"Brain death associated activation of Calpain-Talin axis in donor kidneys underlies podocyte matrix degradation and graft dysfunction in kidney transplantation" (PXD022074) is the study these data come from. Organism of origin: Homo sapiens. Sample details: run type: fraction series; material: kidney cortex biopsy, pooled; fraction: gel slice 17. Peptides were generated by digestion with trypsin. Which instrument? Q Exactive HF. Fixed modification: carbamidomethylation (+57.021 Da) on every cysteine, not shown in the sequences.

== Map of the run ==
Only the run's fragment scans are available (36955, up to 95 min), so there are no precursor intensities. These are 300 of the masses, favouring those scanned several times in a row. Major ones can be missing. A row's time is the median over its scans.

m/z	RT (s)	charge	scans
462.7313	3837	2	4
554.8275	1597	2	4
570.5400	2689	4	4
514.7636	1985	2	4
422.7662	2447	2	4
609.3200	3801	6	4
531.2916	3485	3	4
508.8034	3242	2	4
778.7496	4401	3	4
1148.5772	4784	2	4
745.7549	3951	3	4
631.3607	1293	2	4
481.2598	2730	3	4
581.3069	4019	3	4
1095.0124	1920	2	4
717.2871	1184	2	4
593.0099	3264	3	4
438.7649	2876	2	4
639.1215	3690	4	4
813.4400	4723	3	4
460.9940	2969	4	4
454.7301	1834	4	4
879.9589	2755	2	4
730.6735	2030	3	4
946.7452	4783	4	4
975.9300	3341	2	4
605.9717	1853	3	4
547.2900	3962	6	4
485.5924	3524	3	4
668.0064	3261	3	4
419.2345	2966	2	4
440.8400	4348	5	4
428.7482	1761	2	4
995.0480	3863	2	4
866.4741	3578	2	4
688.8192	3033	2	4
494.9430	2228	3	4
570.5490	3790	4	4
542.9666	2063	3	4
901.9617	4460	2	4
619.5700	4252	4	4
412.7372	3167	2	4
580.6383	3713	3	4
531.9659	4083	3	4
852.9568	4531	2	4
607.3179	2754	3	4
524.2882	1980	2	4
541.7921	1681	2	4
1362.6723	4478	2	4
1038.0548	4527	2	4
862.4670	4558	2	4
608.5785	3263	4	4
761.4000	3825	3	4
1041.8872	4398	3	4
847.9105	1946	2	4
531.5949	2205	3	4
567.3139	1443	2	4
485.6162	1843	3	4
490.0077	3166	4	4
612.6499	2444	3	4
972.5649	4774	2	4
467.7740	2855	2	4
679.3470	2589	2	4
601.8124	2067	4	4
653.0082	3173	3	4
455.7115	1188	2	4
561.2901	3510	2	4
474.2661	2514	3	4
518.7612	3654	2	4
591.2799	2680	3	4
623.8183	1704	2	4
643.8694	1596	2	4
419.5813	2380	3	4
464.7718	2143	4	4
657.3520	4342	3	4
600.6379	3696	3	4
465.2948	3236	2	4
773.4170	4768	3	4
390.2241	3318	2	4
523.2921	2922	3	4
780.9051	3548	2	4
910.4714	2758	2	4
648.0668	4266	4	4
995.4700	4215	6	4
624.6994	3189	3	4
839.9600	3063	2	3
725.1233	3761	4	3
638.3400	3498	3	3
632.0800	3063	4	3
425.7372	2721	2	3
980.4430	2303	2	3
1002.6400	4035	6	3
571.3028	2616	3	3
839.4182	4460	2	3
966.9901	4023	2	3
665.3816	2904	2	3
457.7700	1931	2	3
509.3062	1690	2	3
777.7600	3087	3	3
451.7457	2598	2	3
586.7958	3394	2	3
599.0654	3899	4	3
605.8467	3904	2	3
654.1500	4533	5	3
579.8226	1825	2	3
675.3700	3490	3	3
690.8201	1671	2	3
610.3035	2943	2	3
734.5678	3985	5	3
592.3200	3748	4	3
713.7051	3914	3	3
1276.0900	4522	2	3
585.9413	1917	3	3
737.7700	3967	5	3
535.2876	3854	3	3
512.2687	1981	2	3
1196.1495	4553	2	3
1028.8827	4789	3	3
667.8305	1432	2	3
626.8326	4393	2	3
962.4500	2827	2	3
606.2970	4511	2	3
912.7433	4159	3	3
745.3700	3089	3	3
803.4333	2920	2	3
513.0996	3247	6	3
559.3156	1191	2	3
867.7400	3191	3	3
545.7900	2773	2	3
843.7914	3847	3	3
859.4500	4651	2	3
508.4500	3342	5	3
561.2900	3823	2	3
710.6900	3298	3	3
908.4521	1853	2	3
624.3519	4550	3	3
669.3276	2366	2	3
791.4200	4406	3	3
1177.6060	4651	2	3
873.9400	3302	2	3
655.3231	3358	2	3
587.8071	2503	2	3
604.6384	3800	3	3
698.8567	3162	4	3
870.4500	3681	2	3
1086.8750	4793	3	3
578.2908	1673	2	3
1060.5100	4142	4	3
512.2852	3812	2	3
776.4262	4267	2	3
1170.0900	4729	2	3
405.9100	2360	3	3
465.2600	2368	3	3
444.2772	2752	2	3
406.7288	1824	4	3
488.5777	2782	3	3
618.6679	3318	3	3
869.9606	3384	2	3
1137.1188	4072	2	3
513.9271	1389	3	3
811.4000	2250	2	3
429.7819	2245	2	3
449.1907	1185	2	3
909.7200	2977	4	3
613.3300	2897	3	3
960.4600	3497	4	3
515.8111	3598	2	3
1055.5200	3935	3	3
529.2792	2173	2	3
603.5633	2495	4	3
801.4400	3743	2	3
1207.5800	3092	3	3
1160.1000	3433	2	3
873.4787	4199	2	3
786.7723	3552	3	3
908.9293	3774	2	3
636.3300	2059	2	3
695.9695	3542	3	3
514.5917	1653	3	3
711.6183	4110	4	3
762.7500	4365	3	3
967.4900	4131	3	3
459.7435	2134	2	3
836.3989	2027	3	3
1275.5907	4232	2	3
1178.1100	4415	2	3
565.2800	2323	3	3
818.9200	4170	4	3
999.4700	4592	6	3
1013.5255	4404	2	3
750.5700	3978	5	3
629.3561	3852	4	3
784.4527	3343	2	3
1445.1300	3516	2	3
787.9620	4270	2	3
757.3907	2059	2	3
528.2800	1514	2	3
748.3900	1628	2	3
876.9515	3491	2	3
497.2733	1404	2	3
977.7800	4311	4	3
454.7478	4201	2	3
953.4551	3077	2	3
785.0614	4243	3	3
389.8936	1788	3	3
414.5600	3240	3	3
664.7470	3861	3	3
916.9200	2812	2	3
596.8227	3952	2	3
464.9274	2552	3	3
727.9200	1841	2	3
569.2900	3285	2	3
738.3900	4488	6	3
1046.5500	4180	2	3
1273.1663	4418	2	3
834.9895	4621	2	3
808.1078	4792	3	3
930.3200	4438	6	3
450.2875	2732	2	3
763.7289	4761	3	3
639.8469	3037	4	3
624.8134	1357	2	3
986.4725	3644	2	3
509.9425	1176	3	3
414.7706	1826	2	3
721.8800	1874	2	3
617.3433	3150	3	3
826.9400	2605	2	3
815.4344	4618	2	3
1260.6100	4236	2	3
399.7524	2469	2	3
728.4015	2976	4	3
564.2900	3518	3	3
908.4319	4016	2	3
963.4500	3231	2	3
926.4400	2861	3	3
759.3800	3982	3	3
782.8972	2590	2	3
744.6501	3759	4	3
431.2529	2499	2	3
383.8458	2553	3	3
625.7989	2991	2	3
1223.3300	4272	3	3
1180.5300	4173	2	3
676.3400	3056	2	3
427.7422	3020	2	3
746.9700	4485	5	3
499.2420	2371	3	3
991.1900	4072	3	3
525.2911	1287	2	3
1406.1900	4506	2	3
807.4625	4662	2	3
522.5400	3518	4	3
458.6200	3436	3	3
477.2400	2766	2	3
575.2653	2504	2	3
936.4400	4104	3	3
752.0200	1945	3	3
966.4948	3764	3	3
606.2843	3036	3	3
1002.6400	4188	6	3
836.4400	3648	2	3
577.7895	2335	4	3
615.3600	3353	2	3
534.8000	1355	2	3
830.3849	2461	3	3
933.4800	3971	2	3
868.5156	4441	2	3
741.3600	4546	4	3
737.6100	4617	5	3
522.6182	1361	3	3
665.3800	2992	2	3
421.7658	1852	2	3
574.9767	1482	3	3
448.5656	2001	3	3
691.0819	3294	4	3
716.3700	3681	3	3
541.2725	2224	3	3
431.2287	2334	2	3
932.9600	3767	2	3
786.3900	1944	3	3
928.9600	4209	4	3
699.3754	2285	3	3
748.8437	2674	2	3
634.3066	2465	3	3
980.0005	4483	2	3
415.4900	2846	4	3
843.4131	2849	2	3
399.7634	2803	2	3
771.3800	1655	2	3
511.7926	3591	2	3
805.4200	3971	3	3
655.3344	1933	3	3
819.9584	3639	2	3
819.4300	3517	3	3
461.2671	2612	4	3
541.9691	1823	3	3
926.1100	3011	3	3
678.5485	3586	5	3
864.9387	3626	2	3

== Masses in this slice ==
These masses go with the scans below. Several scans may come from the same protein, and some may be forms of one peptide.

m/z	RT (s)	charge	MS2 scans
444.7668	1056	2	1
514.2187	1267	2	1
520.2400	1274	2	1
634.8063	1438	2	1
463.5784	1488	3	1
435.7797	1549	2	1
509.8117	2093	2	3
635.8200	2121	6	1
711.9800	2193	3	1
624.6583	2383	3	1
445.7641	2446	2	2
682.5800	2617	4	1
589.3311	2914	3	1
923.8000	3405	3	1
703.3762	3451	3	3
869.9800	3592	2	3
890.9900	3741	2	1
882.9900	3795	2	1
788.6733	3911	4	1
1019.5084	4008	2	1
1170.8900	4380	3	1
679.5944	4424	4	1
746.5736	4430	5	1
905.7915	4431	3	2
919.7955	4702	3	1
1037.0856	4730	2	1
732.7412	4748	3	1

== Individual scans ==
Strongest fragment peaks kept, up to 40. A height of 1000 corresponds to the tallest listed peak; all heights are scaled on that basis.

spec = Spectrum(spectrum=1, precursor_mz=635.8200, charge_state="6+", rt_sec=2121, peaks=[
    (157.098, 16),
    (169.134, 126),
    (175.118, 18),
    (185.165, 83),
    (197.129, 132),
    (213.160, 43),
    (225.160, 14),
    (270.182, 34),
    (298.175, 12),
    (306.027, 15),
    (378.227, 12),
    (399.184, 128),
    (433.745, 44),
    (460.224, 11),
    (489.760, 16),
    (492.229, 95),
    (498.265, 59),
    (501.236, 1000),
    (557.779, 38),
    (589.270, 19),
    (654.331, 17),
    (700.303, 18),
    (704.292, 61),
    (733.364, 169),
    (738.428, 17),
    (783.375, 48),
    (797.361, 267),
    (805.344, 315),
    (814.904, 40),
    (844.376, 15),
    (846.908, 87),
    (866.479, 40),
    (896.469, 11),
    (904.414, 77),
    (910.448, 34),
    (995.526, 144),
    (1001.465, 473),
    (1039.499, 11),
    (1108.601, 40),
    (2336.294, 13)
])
Likeliest peptide: no reliable match

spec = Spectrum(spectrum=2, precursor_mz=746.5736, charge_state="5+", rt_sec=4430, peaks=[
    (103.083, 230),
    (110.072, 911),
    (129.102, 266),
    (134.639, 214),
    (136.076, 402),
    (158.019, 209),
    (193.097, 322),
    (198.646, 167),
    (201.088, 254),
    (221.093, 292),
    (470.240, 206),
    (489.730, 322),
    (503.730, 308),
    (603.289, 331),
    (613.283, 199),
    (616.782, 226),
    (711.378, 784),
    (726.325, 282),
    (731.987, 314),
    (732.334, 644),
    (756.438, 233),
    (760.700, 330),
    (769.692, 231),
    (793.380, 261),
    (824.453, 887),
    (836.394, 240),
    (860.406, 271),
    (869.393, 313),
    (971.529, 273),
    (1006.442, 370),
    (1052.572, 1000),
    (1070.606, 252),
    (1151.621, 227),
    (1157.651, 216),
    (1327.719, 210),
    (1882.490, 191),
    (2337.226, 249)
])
Likeliest peptide: FRPSDEHHPEVKADGYVDNLAEAVDLLLQHADK
ID confidence: 0.90
Explained peaks: 470.240 = y4, 711.378 = y6, 824.453 = y7, 1052.572 = y9, 603.289 = b5, 732.334 = b6, 869.393 = b7, 1006.442 = b8, 503.730 = b8^2, 616.782 = b10^2, 769.692 = b20^3, 793.380 = b21^3, 836.394 = b22^3, 129.102 = y1-H2O, 193.097 = internal-GY-CO, 201.088 = internal-AE, 221.093 = internal-GY, 110.072 = immonium H, 136.076 = immonium Y

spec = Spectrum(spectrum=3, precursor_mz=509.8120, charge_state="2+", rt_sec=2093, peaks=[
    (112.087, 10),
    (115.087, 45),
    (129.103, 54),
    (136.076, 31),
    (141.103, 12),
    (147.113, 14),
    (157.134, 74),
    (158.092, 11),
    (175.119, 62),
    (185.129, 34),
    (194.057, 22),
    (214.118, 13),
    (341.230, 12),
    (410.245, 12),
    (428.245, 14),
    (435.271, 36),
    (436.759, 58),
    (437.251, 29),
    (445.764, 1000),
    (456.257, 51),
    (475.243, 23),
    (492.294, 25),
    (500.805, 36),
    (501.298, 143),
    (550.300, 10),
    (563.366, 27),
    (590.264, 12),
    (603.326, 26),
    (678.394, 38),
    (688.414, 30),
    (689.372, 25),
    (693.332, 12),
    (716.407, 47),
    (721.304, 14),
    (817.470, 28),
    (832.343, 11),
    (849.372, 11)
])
Likeliest peptide: ALRDFLRK
ID confidence: 0.99
Explained peaks: 147.113 = y1, 563.366 = y4, 678.394 = y5, 185.129 = b2, 341.230 = b3, 456.257 = b4, 603.326 = b5, 716.407 = b6, 436.759 = b7^2, 129.103 = y1-H2O, 817.470 = y6-NH3, 428.245 = b7-NH3^2, 157.134 = a2, 688.414 = a6, 500.805 = prec-H2O^2, 501.298 = prec-NH3^2, 112.087 = immonium R-NH3

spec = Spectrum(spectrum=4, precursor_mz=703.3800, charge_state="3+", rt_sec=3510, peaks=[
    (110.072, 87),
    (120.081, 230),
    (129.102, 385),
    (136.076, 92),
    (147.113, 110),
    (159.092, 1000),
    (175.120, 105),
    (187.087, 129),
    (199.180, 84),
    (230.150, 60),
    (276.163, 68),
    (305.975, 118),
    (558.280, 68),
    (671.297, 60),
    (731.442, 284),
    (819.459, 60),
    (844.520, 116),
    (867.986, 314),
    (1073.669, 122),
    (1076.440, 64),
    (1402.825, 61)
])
Likeliest peptide: EGWPSSAYGVTKIGVTVLSR selected as M+1
ID confidence: 0.90
Explained peaks: 175.120 = y1, 731.442 = y7, 844.520 = y8, 1073.669 = y10, 819.459 = y16^2, 867.986 = y17^2, 230.150 = internal-TK, 136.076 = immonium Y, 159.092 = immonium W

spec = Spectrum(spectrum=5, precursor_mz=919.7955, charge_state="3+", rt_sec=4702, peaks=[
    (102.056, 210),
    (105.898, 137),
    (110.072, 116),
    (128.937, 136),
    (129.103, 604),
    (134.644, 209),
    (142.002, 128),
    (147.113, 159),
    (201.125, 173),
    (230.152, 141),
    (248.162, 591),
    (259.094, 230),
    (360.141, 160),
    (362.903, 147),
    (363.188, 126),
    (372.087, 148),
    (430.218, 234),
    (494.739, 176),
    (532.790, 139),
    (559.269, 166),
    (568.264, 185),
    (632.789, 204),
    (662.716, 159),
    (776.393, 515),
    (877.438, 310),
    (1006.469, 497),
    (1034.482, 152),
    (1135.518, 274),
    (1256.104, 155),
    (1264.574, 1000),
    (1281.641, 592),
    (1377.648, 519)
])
Likeliest peptide: [Acetyl]-FRSETITEEELVGLMNKFVEDTK
ID confidence: 0.35
Explained peaks: 147.113 = y1, 248.162 = y2, 363.188 = y3, 1281.641 = y11, 776.393 = b6, 877.438 = b7, 1006.469 = b8, 1135.518 = b9, 568.264 = b9^2, 1264.574 = b10, 632.789 = b10^2, 1377.648 = b11, 129.103 = y1-H2O, 230.152 = y2-H2O, 430.218 = b7-H2O^2, 494.739 = b8-H2O^2, 559.269 = b9-H2O^2, 259.094 = internal-EE, 360.141 = internal-TEE, 102.056 = immonium E

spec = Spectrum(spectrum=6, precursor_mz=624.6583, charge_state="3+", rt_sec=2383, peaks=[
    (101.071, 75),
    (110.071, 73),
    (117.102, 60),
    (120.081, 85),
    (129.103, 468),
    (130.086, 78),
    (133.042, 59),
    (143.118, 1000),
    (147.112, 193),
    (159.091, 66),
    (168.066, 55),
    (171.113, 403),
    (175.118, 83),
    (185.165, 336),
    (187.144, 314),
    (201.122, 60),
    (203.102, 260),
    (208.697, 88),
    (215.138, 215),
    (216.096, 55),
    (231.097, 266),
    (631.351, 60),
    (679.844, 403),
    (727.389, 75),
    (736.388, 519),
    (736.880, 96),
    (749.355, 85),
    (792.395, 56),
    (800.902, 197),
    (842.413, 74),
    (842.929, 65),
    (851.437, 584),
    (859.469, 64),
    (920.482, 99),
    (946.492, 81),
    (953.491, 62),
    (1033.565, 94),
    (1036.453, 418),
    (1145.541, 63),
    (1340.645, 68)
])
Likeliest peptide: AVTELGRPVAESWNSQK
ID confidence: 0.90
Explained peaks: 147.112 = y1, 749.355 = y6, 1145.541 = y10, 679.844 = y12^2, 736.388 = y13^2, 800.902 = y14^2, 851.437 = y15^2, 171.113 = b2, 129.103 = y1-H2O, 130.086 = y1-NH3, 1340.645 = y12-H2O, 727.389 = y13-H2O^2, 792.395 = y14-NH3^2, 842.413 = y15-H2O^2, 842.929 = y15-NH3^2, 143.118 = a2, 201.122 = internal-VT, 203.102 = internal-TE-CO, 216.096 = internal-SQ, 231.097 = internal-TE, 101.071 = immonium Q, 159.091 = immonium W

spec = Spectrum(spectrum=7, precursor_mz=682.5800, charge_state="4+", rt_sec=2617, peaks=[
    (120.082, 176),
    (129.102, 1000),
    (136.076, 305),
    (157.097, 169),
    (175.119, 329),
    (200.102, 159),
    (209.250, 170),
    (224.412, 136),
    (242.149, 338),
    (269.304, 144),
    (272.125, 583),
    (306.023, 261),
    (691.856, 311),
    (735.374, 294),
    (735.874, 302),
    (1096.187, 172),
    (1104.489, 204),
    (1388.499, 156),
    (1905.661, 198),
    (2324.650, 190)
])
Likeliest peptide: QALLGDSGSQN[Deamidated]WSTGTTDKYGRLDR
ID confidence: 0.30
Alternative assignments: QALLGDSGSQNWSTGTTDKYGRLDR selected as M+1, probability 0.20; QALLGDSGSQ[Deamidated]NWSTGTTDKYGRLDR, probability 0.10
Either deamidation, or the instrument picked a heavier isotope.
Explained peaks for the leading candidate: 175.119 = y1, 691.856 = y12^2, 735.374 = y13^2, 200.102 = b2, 136.076 = immonium Y, 735.874 = y13^2+i

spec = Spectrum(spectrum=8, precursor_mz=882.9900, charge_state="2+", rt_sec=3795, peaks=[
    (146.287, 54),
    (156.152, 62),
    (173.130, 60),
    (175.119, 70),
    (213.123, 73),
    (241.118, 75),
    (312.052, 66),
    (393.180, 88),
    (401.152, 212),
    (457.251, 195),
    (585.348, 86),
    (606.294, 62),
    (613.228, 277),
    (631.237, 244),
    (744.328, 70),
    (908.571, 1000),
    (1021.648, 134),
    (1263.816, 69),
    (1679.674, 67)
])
Likeliest peptide: [Delta:H(2)C(2)]-DVCTELLPLIKPQGR
ID confidence: 0.90
Explained peaks: 175.119 = y1, 457.251 = y4, 585.348 = y5, 908.571 = y8, 1021.648 = y9, 241.118 = b2, 401.152 = b3, 631.237 = b5, 744.328 = b6, 613.228 = b5-H2O, 213.123 = a2

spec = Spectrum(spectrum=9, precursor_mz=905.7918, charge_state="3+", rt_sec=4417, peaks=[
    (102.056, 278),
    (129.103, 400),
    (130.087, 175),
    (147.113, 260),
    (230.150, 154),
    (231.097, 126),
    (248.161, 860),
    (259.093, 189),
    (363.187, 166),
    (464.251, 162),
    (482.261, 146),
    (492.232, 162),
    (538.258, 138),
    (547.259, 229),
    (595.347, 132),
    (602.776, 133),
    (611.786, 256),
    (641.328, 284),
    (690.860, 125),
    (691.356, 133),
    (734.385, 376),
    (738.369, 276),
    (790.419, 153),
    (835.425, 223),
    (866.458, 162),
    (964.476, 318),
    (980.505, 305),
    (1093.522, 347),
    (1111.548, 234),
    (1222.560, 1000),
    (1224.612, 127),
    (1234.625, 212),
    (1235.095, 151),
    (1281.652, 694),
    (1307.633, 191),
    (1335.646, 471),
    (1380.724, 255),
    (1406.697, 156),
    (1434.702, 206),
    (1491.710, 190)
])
Likeliest peptide: FRSETITEEELVGLMNKFVEDTK
ID confidence: 0.99
Explained peaks: 147.113 = y1, 248.161 = y2, 363.187 = y3, 492.232 = y4, 738.369 = y6, 866.458 = y7, 980.505 = y8, 1111.548 = y9, 1224.612 = y10, 1281.652 = y11, 641.328 = y11^2, 1380.724 = y12, 690.860 = y12^2, 734.385 = b6, 835.425 = b7, 964.476 = b8, 1093.522 = b9, 547.259 = b9^2, 1222.560 = b10, 611.786 = b10^2, 1335.646 = b11, 1434.702 = b12, 129.103 = y1-H2O, 130.087 = y1-NH3, 230.150 = y2-H2O, 538.258 = b9-H2O^2, 602.776 = b10-H2O^2, 231.097 = internal-ET, 259.093 = internal-EE, 102.056 = immonium E, 691.356 = y12^2+i

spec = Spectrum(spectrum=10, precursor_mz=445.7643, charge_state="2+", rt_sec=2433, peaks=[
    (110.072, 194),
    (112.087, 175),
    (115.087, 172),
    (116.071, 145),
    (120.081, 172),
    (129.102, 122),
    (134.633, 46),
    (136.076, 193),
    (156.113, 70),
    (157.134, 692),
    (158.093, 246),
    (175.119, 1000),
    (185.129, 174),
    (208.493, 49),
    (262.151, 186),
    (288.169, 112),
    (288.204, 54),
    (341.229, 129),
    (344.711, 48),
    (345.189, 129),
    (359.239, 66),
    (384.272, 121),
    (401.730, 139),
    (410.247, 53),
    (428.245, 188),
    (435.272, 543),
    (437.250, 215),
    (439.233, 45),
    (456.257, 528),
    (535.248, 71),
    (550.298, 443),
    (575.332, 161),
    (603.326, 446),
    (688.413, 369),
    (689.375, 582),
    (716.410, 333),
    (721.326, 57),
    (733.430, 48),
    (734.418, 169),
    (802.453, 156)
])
Compared with scan 3, the neutral mass is about 128.10 Da lighter. Shared peaks include that scan's b2, b3, b4, b5 and b6. Shifted by that mass: that scan's y4 to 435.272 (y3 here), y5 to 550.298 (y4 here).
Likeliest peptide: ALRDFLR
ID confidence: 0.99
Explained peaks: 175.119 = y1, 288.204 = y2, 435.272 = y3, 550.298 = y4, 410.247 = y6^2, 185.129 = b2, 341.229 = b3, 456.257 = b4, 603.326 = b5, 716.410 = b6, 158.093 = y1-NH3, 689.375 = y5-NH3, 345.189 = y5-NH3^2, 802.453 = y6-NH3, 401.730 = y6-NH3^2, 439.233 = b4-NH3, 157.134 = a2, 575.332 = a5, 688.413 = a6, 437.250 = prec-NH3^2, 112.087 = immonium R-NH3, 120.081 = immonium F

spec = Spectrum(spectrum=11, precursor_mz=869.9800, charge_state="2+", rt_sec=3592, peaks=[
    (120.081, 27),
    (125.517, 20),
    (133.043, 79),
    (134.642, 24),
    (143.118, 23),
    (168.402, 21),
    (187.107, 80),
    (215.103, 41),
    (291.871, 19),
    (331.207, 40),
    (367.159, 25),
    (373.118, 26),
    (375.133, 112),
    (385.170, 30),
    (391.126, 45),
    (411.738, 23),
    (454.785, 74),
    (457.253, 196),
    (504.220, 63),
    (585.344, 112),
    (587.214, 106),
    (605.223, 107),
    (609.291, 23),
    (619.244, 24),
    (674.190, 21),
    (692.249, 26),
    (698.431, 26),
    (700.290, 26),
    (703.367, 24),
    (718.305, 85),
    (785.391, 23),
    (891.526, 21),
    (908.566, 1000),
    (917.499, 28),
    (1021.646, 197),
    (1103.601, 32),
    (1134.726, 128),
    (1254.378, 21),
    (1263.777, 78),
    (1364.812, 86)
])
Relative to scan 8, the neutral mass is about 26.02 Da lighter. The peaks in common include that scan's y4, y5, y8 and y9. Moved by the same mass: that scan's b2 to 215.103, b3 to 375.133, b5 to 605.223, b6 to 718.305.
Likeliest peptide: DVCTELLPLIKPQGR
ID confidence: 0.99
Explained peaks: 457.253 = y4, 585.344 = y5, 698.431 = y6, 908.566 = y8, 454.785 = y8^2, 1021.646 = y9, 1134.726 = y10, 1263.777 = y11, 1364.812 = y12, 215.103 = b2, 375.133 = b3, 605.223 = b5, 718.305 = b6, 587.214 = b5-H2O, 700.290 = b6-H2O, 187.107 = a2, 373.118 = internal-CTE-H2O, 391.126 = internal-CTE, 133.043 = immonium C(cam)

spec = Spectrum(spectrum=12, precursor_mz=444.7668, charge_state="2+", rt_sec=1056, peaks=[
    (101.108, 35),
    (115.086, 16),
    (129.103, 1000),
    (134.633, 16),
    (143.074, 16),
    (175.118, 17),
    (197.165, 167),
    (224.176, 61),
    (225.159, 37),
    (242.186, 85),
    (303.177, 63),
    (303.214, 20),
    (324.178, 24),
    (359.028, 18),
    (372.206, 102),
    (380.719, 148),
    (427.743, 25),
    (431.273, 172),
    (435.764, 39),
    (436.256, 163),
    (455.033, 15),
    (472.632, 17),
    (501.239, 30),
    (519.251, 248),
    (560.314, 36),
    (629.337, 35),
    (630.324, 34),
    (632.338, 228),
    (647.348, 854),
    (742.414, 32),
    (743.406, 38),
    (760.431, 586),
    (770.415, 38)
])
Likeliest peptide: KLSEQRK
ID confidence: 0.99
Explained peaks: 303.214 = y2, 431.273 = y3, 560.314 = y4, 647.348 = y5, 324.178 = y5^2, 760.431 = y6, 380.719 = y6^2, 242.186 = b2, 742.414 = b6, 129.103 = y1-H2O, 629.337 = y5-H2O, 630.324 = y5-NH3, 743.406 = y6-NH3, 372.206 = y6-NH3^2, 224.176 = b2-H2O, 225.159 = b2-NH3, 101.108 = a1, 435.764 = prec-H2O^2, 436.256 = prec-NH3^2, 501.239 = internal-SEQR

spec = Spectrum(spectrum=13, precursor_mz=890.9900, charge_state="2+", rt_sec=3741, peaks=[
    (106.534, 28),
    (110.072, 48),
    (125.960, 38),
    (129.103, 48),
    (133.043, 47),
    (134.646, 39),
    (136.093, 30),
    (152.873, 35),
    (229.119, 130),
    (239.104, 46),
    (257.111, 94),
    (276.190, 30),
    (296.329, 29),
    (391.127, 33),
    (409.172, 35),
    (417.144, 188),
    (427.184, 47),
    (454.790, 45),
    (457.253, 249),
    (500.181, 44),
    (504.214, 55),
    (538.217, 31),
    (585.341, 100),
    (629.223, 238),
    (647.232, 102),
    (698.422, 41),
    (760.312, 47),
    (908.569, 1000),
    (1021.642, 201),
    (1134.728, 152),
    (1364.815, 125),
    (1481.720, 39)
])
Relative to scan 11, the neutral mass is about 42.02 Da heavier. The peaks in common include that scan's y4, y5, y6, y8, y8^2, y9, y10 and y12. Moved by the same mass: scan 11's b3 to 417.144, b5 to 647.232, b6 to 760.312.
Likeliest peptide: [Acetyl]-DVCTELLPLIKPQGR
ID confidence: 0.85
Explained peaks: 457.253 = y4, 585.341 = y5, 698.422 = y6, 908.569 = y8, 454.790 = y8^2, 1021.642 = y9, 1134.728 = y10, 1364.815 = y12, 257.111 = b2, 417.144 = b3, 647.232 = b5, 760.312 = b6, 239.104 = b2-H2O, 500.181 = b4-H2O, 629.223 = b5-H2O, 229.119 = a2, 391.127 = internal-CTE, 133.043 = immonium C(cam)

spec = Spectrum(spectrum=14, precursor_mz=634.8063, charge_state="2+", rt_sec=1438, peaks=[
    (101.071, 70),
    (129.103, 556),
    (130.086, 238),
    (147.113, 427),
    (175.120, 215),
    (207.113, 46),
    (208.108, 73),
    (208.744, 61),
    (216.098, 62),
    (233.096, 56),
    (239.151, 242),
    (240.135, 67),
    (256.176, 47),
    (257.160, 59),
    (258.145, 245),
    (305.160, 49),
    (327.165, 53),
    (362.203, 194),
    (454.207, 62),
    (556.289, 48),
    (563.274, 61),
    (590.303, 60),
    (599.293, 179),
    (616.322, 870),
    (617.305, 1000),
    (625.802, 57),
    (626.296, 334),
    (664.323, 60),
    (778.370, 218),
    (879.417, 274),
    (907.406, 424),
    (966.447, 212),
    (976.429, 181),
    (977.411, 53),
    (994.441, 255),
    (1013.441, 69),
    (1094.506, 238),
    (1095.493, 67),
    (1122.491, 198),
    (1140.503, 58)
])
Likeliest peptide: VRFCTNESQK
ID confidence: 0.99
Explained peaks: 147.113 = y1, 362.203 = y3, 1013.441 = y8, 256.176 = b2, 563.274 = b4, 664.323 = b5, 778.370 = b6, 907.406 = b7, 454.207 = b7^2, 994.441 = b8, 1122.491 = b9, 129.103 = y1-H2O, 130.086 = y1-NH3, 257.160 = y2-H2O, 258.145 = y2-NH3, 239.151 = b2-NH3, 976.429 = b8-H2O, 977.411 = b8-NH3, 879.417 = a7, 966.447 = a8, 1094.506 = a9, 625.802 = prec-H2O^2, 626.296 = prec-NH3^2, 216.098 = internal-TN, 101.071 = immonium Q

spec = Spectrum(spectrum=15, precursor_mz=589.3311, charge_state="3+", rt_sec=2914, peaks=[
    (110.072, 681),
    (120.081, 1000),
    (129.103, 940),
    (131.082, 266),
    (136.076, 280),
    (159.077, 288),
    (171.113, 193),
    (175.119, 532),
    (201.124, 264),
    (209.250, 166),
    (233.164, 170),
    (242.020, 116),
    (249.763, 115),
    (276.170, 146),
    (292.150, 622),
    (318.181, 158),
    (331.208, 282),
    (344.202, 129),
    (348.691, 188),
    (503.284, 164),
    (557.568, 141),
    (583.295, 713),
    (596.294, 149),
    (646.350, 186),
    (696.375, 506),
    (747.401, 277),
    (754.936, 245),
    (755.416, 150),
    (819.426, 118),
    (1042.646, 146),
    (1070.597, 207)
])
Likeliest peptide: EQGLRPYLLIHDGVR
ID confidence: 0.90
Explained peaks: 175.119 = y1, 331.208 = y3, 583.295 = y5, 292.150 = y5^2, 696.375 = y6, 348.691 = y6^2, 754.936 = y13^2, 1070.597 = b9, 171.113 = internal-GL, 110.072 = immonium H, 136.076 = immonium Y

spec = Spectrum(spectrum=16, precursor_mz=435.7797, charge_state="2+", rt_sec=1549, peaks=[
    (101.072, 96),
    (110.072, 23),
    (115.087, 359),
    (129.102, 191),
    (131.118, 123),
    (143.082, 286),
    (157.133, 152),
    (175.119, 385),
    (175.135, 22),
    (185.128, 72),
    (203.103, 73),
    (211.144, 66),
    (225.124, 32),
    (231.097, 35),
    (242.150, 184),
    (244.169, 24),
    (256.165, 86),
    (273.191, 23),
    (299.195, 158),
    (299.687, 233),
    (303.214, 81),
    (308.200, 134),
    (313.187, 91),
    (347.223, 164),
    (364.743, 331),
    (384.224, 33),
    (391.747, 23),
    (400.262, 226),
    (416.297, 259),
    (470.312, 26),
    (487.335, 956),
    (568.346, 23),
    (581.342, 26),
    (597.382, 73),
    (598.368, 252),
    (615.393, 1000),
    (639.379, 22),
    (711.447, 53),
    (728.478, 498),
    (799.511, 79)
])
Likeliest peptide: AALQALKR
ID confidence: 0.99
Explained peaks: 175.119 = y1, 303.214 = y2, 416.297 = y3, 487.335 = y4, 244.169 = y4^2, 615.393 = y5, 308.200 = y5^2, 728.478 = y6, 364.743 = y6^2, 799.511 = y7, 400.262 = y7^2, 143.082 = b2, 256.165 = b3, 384.224 = b4, 568.346 = b6, 470.312 = y4-NH3, 598.368 = y5-NH3, 299.687 = y5-NH3^2, 711.447 = y6-NH3, 391.747 = y7-NH3^2, 115.087 = a2, 157.133 = internal-AL-CO, 185.128 = internal-AL, 242.150 = internal-LQ, 313.187 = internal-ALQ, 101.072 = immonium Q

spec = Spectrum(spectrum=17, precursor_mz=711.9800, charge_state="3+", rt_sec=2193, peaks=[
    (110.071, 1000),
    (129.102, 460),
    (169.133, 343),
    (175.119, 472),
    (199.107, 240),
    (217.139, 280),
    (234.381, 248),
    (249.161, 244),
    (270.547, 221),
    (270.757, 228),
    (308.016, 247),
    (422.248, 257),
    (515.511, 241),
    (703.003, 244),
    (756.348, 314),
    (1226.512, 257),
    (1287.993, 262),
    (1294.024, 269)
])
Likeliest peptide: no reliable match

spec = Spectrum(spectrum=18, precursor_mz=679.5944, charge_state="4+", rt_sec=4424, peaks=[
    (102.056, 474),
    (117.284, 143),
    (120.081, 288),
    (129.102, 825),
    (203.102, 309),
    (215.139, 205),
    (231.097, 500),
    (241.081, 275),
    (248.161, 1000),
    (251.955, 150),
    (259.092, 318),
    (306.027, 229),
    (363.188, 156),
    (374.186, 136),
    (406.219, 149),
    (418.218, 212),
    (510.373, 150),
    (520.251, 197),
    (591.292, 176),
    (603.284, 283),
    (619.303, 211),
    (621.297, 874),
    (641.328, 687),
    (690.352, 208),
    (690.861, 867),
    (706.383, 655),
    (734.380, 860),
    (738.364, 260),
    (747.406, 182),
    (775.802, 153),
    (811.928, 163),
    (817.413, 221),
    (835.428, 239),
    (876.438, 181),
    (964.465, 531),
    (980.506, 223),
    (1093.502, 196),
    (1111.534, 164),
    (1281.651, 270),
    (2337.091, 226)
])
The same neutral mass as scan 9, at another charge and at about the same time. Shared peaks include that scan's y2, y3, y6, y8, y9, y11, y11^2 and y12^2.
Likeliest peptide: FRSETITEEELVGLMNKFVEDTK
ID confidence: 0.99
Explained peaks: 248.161 = y2, 363.188 = y3, 591.292 = y5, 738.364 = y6, 980.506 = y8, 1111.534 = y9, 1281.651 = y11, 641.328 = y11^2, 690.861 = y12^2, 747.406 = y13^2, 811.928 = y14^2, 876.438 = y15^2, 520.251 = b4, 621.297 = b5, 734.380 = b6, 835.428 = b7, 418.218 = b7^2, 964.465 = b8, 1093.502 = b9, 129.102 = y1-H2O, 374.186 = b3-NH3, 603.284 = b5-H2O, 817.413 = b7-H2O, 706.383 = a6, 203.102 = internal-ET-CO, 215.139 = internal-TI, 231.097 = internal-ET, 241.081 = internal-EE-H2O, 259.092 = internal-EE, 102.056 = immonium E, 120.081 = immonium F

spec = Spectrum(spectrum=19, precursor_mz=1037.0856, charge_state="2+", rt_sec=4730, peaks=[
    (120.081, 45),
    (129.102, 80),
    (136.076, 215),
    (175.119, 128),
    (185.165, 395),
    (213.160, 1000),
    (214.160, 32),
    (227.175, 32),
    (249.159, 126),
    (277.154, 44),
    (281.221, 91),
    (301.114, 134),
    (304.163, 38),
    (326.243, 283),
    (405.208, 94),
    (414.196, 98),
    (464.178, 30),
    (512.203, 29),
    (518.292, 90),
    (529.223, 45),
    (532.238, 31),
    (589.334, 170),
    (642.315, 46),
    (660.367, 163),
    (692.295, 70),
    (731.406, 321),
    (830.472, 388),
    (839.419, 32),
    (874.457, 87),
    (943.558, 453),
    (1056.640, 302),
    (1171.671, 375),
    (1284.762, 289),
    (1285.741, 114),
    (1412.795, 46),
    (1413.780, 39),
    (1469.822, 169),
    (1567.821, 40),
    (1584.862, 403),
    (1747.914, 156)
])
Likeliest peptide: VLIYN[Deamidated]GQLDIIVAAALTER
ID confidence: 0.99
Explained peaks: 175.119 = y1, 304.163 = y2, 405.208 = y3, 518.292 = y4, 589.334 = y5, 660.367 = y6, 731.406 = y7, 830.472 = y8, 943.558 = y9, 1056.640 = y10, 1171.671 = y11, 1284.762 = y12, 1412.795 = y13, 1469.822 = y14, 1584.862 = y15, 1747.914 = y16, 874.457 = y16^2, 213.160 = b2, 326.243 = b3, 1413.780 = b13, 1567.821 = y15-NH3, 185.165 = a2, 227.175 = internal-LI, 249.159 = internal-IY-CO, 277.154 = internal-IY, 301.114 = internal-N[Deamidated]GQ, 414.196 = internal-N[Deamidated]GQL, 464.178 = internal-YN[Deamidated]GQ, 136.076 = immonium Y

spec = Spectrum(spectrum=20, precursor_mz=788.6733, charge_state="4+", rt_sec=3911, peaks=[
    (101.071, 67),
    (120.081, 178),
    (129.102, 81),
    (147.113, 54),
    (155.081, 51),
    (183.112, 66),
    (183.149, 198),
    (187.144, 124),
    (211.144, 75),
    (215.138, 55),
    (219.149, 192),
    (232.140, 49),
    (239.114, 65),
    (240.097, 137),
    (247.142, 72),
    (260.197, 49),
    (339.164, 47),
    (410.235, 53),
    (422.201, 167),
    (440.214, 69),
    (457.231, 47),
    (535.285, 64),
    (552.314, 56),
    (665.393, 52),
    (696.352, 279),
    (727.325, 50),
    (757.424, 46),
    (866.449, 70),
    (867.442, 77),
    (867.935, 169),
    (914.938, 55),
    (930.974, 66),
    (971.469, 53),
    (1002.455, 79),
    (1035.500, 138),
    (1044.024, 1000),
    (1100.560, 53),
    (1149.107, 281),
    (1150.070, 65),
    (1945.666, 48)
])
Likeliest peptide: QQVTILATPLPEESMKQELQNLRDEIK
ID confidence: 0.90
Explained peaks: 147.113 = y1, 260.197 = y2, 757.424 = y12^2, 866.449 = y14^2, 930.974 = y15^2, 1044.024 = y17^2, 696.352 = y17^3, 1100.560 = y18^2, 1149.107 = y19^2, 129.102 = y1-H2O, 1035.500 = y17-NH3^2, 239.114 = b2-H2O, 240.097 = b2-NH3, 339.164 = b3-NH3, 440.214 = b4-NH3, 552.314 = b5-H2O, 665.393 = b6-H2O, 101.071 = a1, 183.149 = internal-PL-CO, 187.144 = internal-TI-CO, 211.144 = internal-PL, 215.138 = internal-TI

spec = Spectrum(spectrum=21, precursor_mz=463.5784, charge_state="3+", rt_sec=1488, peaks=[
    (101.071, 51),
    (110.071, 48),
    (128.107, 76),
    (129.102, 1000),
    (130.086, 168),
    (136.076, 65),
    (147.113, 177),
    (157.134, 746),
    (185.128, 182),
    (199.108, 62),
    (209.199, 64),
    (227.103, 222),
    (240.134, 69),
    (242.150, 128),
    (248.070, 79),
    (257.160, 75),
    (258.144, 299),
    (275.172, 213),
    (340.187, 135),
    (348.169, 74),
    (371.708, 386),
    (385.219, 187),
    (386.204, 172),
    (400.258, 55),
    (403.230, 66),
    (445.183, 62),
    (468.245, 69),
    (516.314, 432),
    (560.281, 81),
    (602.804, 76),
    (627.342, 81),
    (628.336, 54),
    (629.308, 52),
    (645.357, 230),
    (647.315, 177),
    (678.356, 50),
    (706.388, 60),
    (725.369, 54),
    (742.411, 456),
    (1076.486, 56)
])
Likeliest peptide: ALKSCSPELQQK
ID confidence: 0.99
Explained peaks: 147.113 = y1, 275.172 = y2, 403.230 = y3, 516.314 = y4, 645.357 = y5, 742.411 = y6, 371.708 = y6^2, 602.804 = y10^2, 185.128 = b2, 400.258 = b4, 560.281 = b5, 647.315 = b6, 129.102 = y1-H2O, 130.086 = y1-NH3, 257.160 = y2-H2O, 258.144 = y2-NH3, 385.219 = y3-H2O, 386.204 = y3-NH3, 627.342 = y5-H2O, 628.336 = y5-NH3, 629.308 = b6-H2O, 157.134 = a2, 199.108 = internal-PE-CO, 227.103 = internal-PE, 242.150 = internal-LQ, 248.070 = internal-SC, 340.187 = internal-PEL, 468.245 = internal-PELQ, 101.071 = immonium Q

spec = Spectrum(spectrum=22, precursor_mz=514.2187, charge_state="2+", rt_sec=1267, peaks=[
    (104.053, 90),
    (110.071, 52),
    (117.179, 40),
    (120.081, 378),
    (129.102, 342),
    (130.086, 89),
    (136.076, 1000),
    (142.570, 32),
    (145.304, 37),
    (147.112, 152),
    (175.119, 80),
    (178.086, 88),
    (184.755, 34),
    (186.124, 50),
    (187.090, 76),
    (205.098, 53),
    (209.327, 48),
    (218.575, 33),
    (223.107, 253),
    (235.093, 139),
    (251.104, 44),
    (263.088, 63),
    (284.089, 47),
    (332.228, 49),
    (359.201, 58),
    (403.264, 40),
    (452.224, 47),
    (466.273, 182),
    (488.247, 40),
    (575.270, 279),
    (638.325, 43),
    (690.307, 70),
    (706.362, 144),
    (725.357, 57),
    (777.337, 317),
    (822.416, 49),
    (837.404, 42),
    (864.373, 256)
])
Likeliest peptide: YSSDSESPR
ID confidence: 0.99
Explained peaks: 175.119 = y1, 359.201 = y3, 488.247 = y4, 575.270 = y5, 690.307 = y6, 777.337 = y7, 864.373 = y8, 251.104 = b2, 223.107 = a2, 136.076 = immonium Y

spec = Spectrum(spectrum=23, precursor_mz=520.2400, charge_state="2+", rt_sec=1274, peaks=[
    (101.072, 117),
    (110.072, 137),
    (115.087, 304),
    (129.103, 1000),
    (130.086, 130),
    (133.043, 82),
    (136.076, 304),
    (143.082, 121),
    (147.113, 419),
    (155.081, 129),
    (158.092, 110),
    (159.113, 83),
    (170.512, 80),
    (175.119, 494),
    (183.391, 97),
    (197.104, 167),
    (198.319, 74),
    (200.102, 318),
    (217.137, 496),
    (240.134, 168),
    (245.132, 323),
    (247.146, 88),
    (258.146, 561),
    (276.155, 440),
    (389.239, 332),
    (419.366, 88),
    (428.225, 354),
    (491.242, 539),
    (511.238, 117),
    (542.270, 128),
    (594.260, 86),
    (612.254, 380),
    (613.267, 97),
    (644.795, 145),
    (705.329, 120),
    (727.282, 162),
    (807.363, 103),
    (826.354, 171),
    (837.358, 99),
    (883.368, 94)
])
Likeliest peptide: GRVDNYCR
ID confidence: 0.99
Explained peaks: 175.119 = y1, 612.254 = y4, 727.282 = y5, 826.354 = y6, 428.225 = b4, 542.270 = b5, 705.329 = b6, 158.092 = y1-NH3, 197.104 = b2-NH3, 511.238 = prec-H2O^2, 133.043 = immonium C(cam), 136.076 = immonium Y

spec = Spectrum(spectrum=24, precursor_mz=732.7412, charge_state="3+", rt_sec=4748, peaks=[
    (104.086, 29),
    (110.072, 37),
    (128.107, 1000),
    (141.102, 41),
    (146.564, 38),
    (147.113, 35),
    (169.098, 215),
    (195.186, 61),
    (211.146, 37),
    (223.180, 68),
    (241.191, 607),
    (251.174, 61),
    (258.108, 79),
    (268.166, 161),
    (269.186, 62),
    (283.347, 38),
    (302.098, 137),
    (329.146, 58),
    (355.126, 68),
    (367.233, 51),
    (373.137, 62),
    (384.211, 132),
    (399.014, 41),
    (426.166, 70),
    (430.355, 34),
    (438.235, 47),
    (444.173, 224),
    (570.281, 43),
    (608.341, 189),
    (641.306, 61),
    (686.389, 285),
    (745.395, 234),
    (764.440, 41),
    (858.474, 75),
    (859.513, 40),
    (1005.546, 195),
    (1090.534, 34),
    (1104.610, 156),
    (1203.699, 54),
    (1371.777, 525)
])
Likeliest peptide: [Acetyl]-LLDGEAALPAVVFLHGLFGSK
ID confidence: 0.90
Explained peaks: 147.113 = y1, 438.235 = y4, 608.341 = y6, 745.395 = y7, 858.474 = y8, 1005.546 = y9, 1104.610 = y10, 1203.699 = y11, 1371.777 = y13, 686.389 = y13^2, 269.186 = b2, 384.211 = b3, 570.281 = b5, 641.306 = b6, 251.174 = b2-H2O, 128.107 = a1, 241.191 = a2, 141.102 = internal-PA-CO, 169.098 = internal-PA, 258.108 = internal-GEA, 268.166 = internal-PAV, 302.098 = internal-DGE, 329.146 = internal-GEAA, 367.233 = internal-PAVV, 373.137 = internal-DGEA, 110.072 = immonium H

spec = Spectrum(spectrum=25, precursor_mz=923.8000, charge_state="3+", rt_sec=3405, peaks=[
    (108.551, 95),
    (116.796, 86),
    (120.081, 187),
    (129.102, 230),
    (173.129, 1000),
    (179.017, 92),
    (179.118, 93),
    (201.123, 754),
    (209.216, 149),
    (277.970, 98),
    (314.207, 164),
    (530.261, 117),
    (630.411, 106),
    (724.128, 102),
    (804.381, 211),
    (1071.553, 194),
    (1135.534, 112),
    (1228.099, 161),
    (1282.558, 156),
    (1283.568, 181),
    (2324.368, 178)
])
Likeliest peptide: SLISMDEINKQLIFTTEDN[Deamidated]GKENK selected as M+1
ID confidence: 0.25
Alternative assignments: SLISMDEINKQLIFTTEDNGKENK selected as M+2, probability 0.15; SLISMDEIN[Deamidated]KQLIFTTEDNGKENK selected as M+1, probability 0.10; SLISMDEINKQLIFTTEDNGKEN[Deamidated]K selected as M+1, probability 0.05
Either deamidation, or the instrument picked a heavier isotope.
Explained peaks for the leading candidate: 1283.568 = y11, 1228.099 = y21^2, 201.123 = b2, 314.207 = b3, 129.102 = y1-H2O, 173.129 = a2, 120.081 = immonium F

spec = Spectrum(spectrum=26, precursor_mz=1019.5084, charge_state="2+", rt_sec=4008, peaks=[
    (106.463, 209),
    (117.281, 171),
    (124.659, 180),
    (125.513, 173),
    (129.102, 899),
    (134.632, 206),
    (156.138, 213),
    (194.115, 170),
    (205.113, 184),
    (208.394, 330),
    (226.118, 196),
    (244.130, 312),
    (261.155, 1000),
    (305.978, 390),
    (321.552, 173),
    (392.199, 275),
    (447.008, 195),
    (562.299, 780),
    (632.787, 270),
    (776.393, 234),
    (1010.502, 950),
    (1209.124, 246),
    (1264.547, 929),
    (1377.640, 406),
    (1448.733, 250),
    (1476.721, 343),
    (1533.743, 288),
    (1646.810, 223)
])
Likeliest peptide: no peptide assigned

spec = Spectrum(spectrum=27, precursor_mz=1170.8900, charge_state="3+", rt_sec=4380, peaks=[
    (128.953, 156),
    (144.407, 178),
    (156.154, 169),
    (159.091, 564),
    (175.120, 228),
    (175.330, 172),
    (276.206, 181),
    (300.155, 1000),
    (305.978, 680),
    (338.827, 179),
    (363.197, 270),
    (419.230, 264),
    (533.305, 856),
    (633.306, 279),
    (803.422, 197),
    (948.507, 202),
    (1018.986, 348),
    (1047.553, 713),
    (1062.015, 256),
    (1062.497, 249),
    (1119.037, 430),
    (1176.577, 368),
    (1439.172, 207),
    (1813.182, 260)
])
Likeliest peptide: LADFWGNNNEILSGLDMEEGKEGGTWLGISTR selected as M+1
ID confidence: 0.35
Alternative assignments: LADFWGNNN[Deamidated]EILSGLDMEEGKEGGTWLGISTR, probability 0.05; LADFWGNN[Deamidated]NEILSGLDMEEGKEGGTWLGISTR, probability 0.05; LADFWGN[Deamidated]NNEILSGLDMEEGKEGGTWLGISTR, probability 0.05
Either deamidation, or the instrument picked a heavier isotope.
Explained peaks for the leading candidate: 175.120 = y1, 363.197 = y3, 533.305 = y5, 1047.553 = y10, 1062.015 = y20^2, 1439.172 = y27^2, 300.155 = b3, 633.306 = b5, 159.091 = immonium W

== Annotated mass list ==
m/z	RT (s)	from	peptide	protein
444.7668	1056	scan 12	KLSEQRK	CBR1
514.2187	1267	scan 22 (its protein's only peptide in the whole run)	YSSDSESPR	NGRN (rests on one peptide)
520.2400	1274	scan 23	GRVDNYCR	HLA-DRB3
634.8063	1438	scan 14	VRFCTNESQK	LHPP
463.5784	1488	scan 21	ALKSCSPELQQK	CBR1
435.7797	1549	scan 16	AALQALKR	CHMP4B (or a close relative)
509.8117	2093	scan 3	ALRDFLRK	CBR1 (or a close relative)
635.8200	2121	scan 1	unlabelled	-
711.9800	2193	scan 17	unlabelled	-
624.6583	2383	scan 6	AVTELGRPVAESWNSQK	HLA-DRB3
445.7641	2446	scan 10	ALRDFLR	CBR1 (or a close relative)
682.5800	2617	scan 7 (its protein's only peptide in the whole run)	QALLGDSGSQN[Deamidated]WSTGTTDKYGRLDR (only a guess)	STX6, if the peptide is right (rests on one peptide)
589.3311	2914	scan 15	EQGLRPYLLIHDGVR	LHPP
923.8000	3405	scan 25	SLISMDEINKQLIFTTEDN[Deamidated]GKENK selected as M+1 (only a guess)	TSNAX, if the peptide is right
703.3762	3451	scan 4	EGWPSSAYGVTKIGVTVLSR selected as M+1	CBR1
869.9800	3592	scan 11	DVCTELLPLIKPQGR	CBR1
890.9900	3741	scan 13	[Acetyl]-DVCTELLPLIKPQGR	CBR1
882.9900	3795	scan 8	[Delta:H(2)C(2)]-DVCTELLPLIKPQGR	CBR1
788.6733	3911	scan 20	QQVTILATPLPEESMKQELQNLRDEIK	STX4
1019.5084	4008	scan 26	unlabelled	-
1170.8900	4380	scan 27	LADFWGNNNEILSGLDMEEGKEGGTWLGISTR selected as M+1 (only a guess)	TANGO2, if the peptide is right
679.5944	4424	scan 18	FRSETITEEELVGLMNKFVEDTK	CBR1
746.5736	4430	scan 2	FRPSDEHHPEVKADGYVDNLAEAVDLLLQHADK	LHPP
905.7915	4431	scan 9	FRSETITEEELVGLMNKFVEDTK	CBR1
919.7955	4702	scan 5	[Acetyl]-FRSETITEEELVGLMNKFVEDTK (only a guess)	CBR1, if the peptide is right
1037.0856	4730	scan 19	VLIYN[Deamidated]GQLDIIVAAALTER	CPVL
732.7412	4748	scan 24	[Acetyl]-LLDGEAALPAVVFLHGLFGSK	ABHD11

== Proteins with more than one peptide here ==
- Scans 2, 14 and 15: 3 peptides of Phospholysine phosphohistidine inorganic pyrophosphate phosphatase (LHPP, Q9H008). These scans cover residues 50-59, 93-107 and 238-270 of its 270 residues.
- Scans 3, 4, 8, 9, 10, 11, 12, 13, 18 and 21: 7 peptides of Carbonyl reductase [NADPH] 1 (CBR1, P16152). These scans cover residues 72-79, 120-134, 146-180, 187-206 and 211-217 of its 277 residues. 2 of the peptides could also come from a close relative. Scan 5 may belong here too.
- Scans 6 and 23: 2 peptides of HLA class II histocompatibility antigen, DR beta 3 chain (HLA-DRB3, P79483). These scans cover residues 78-94 and 102-109 of its 266 residues.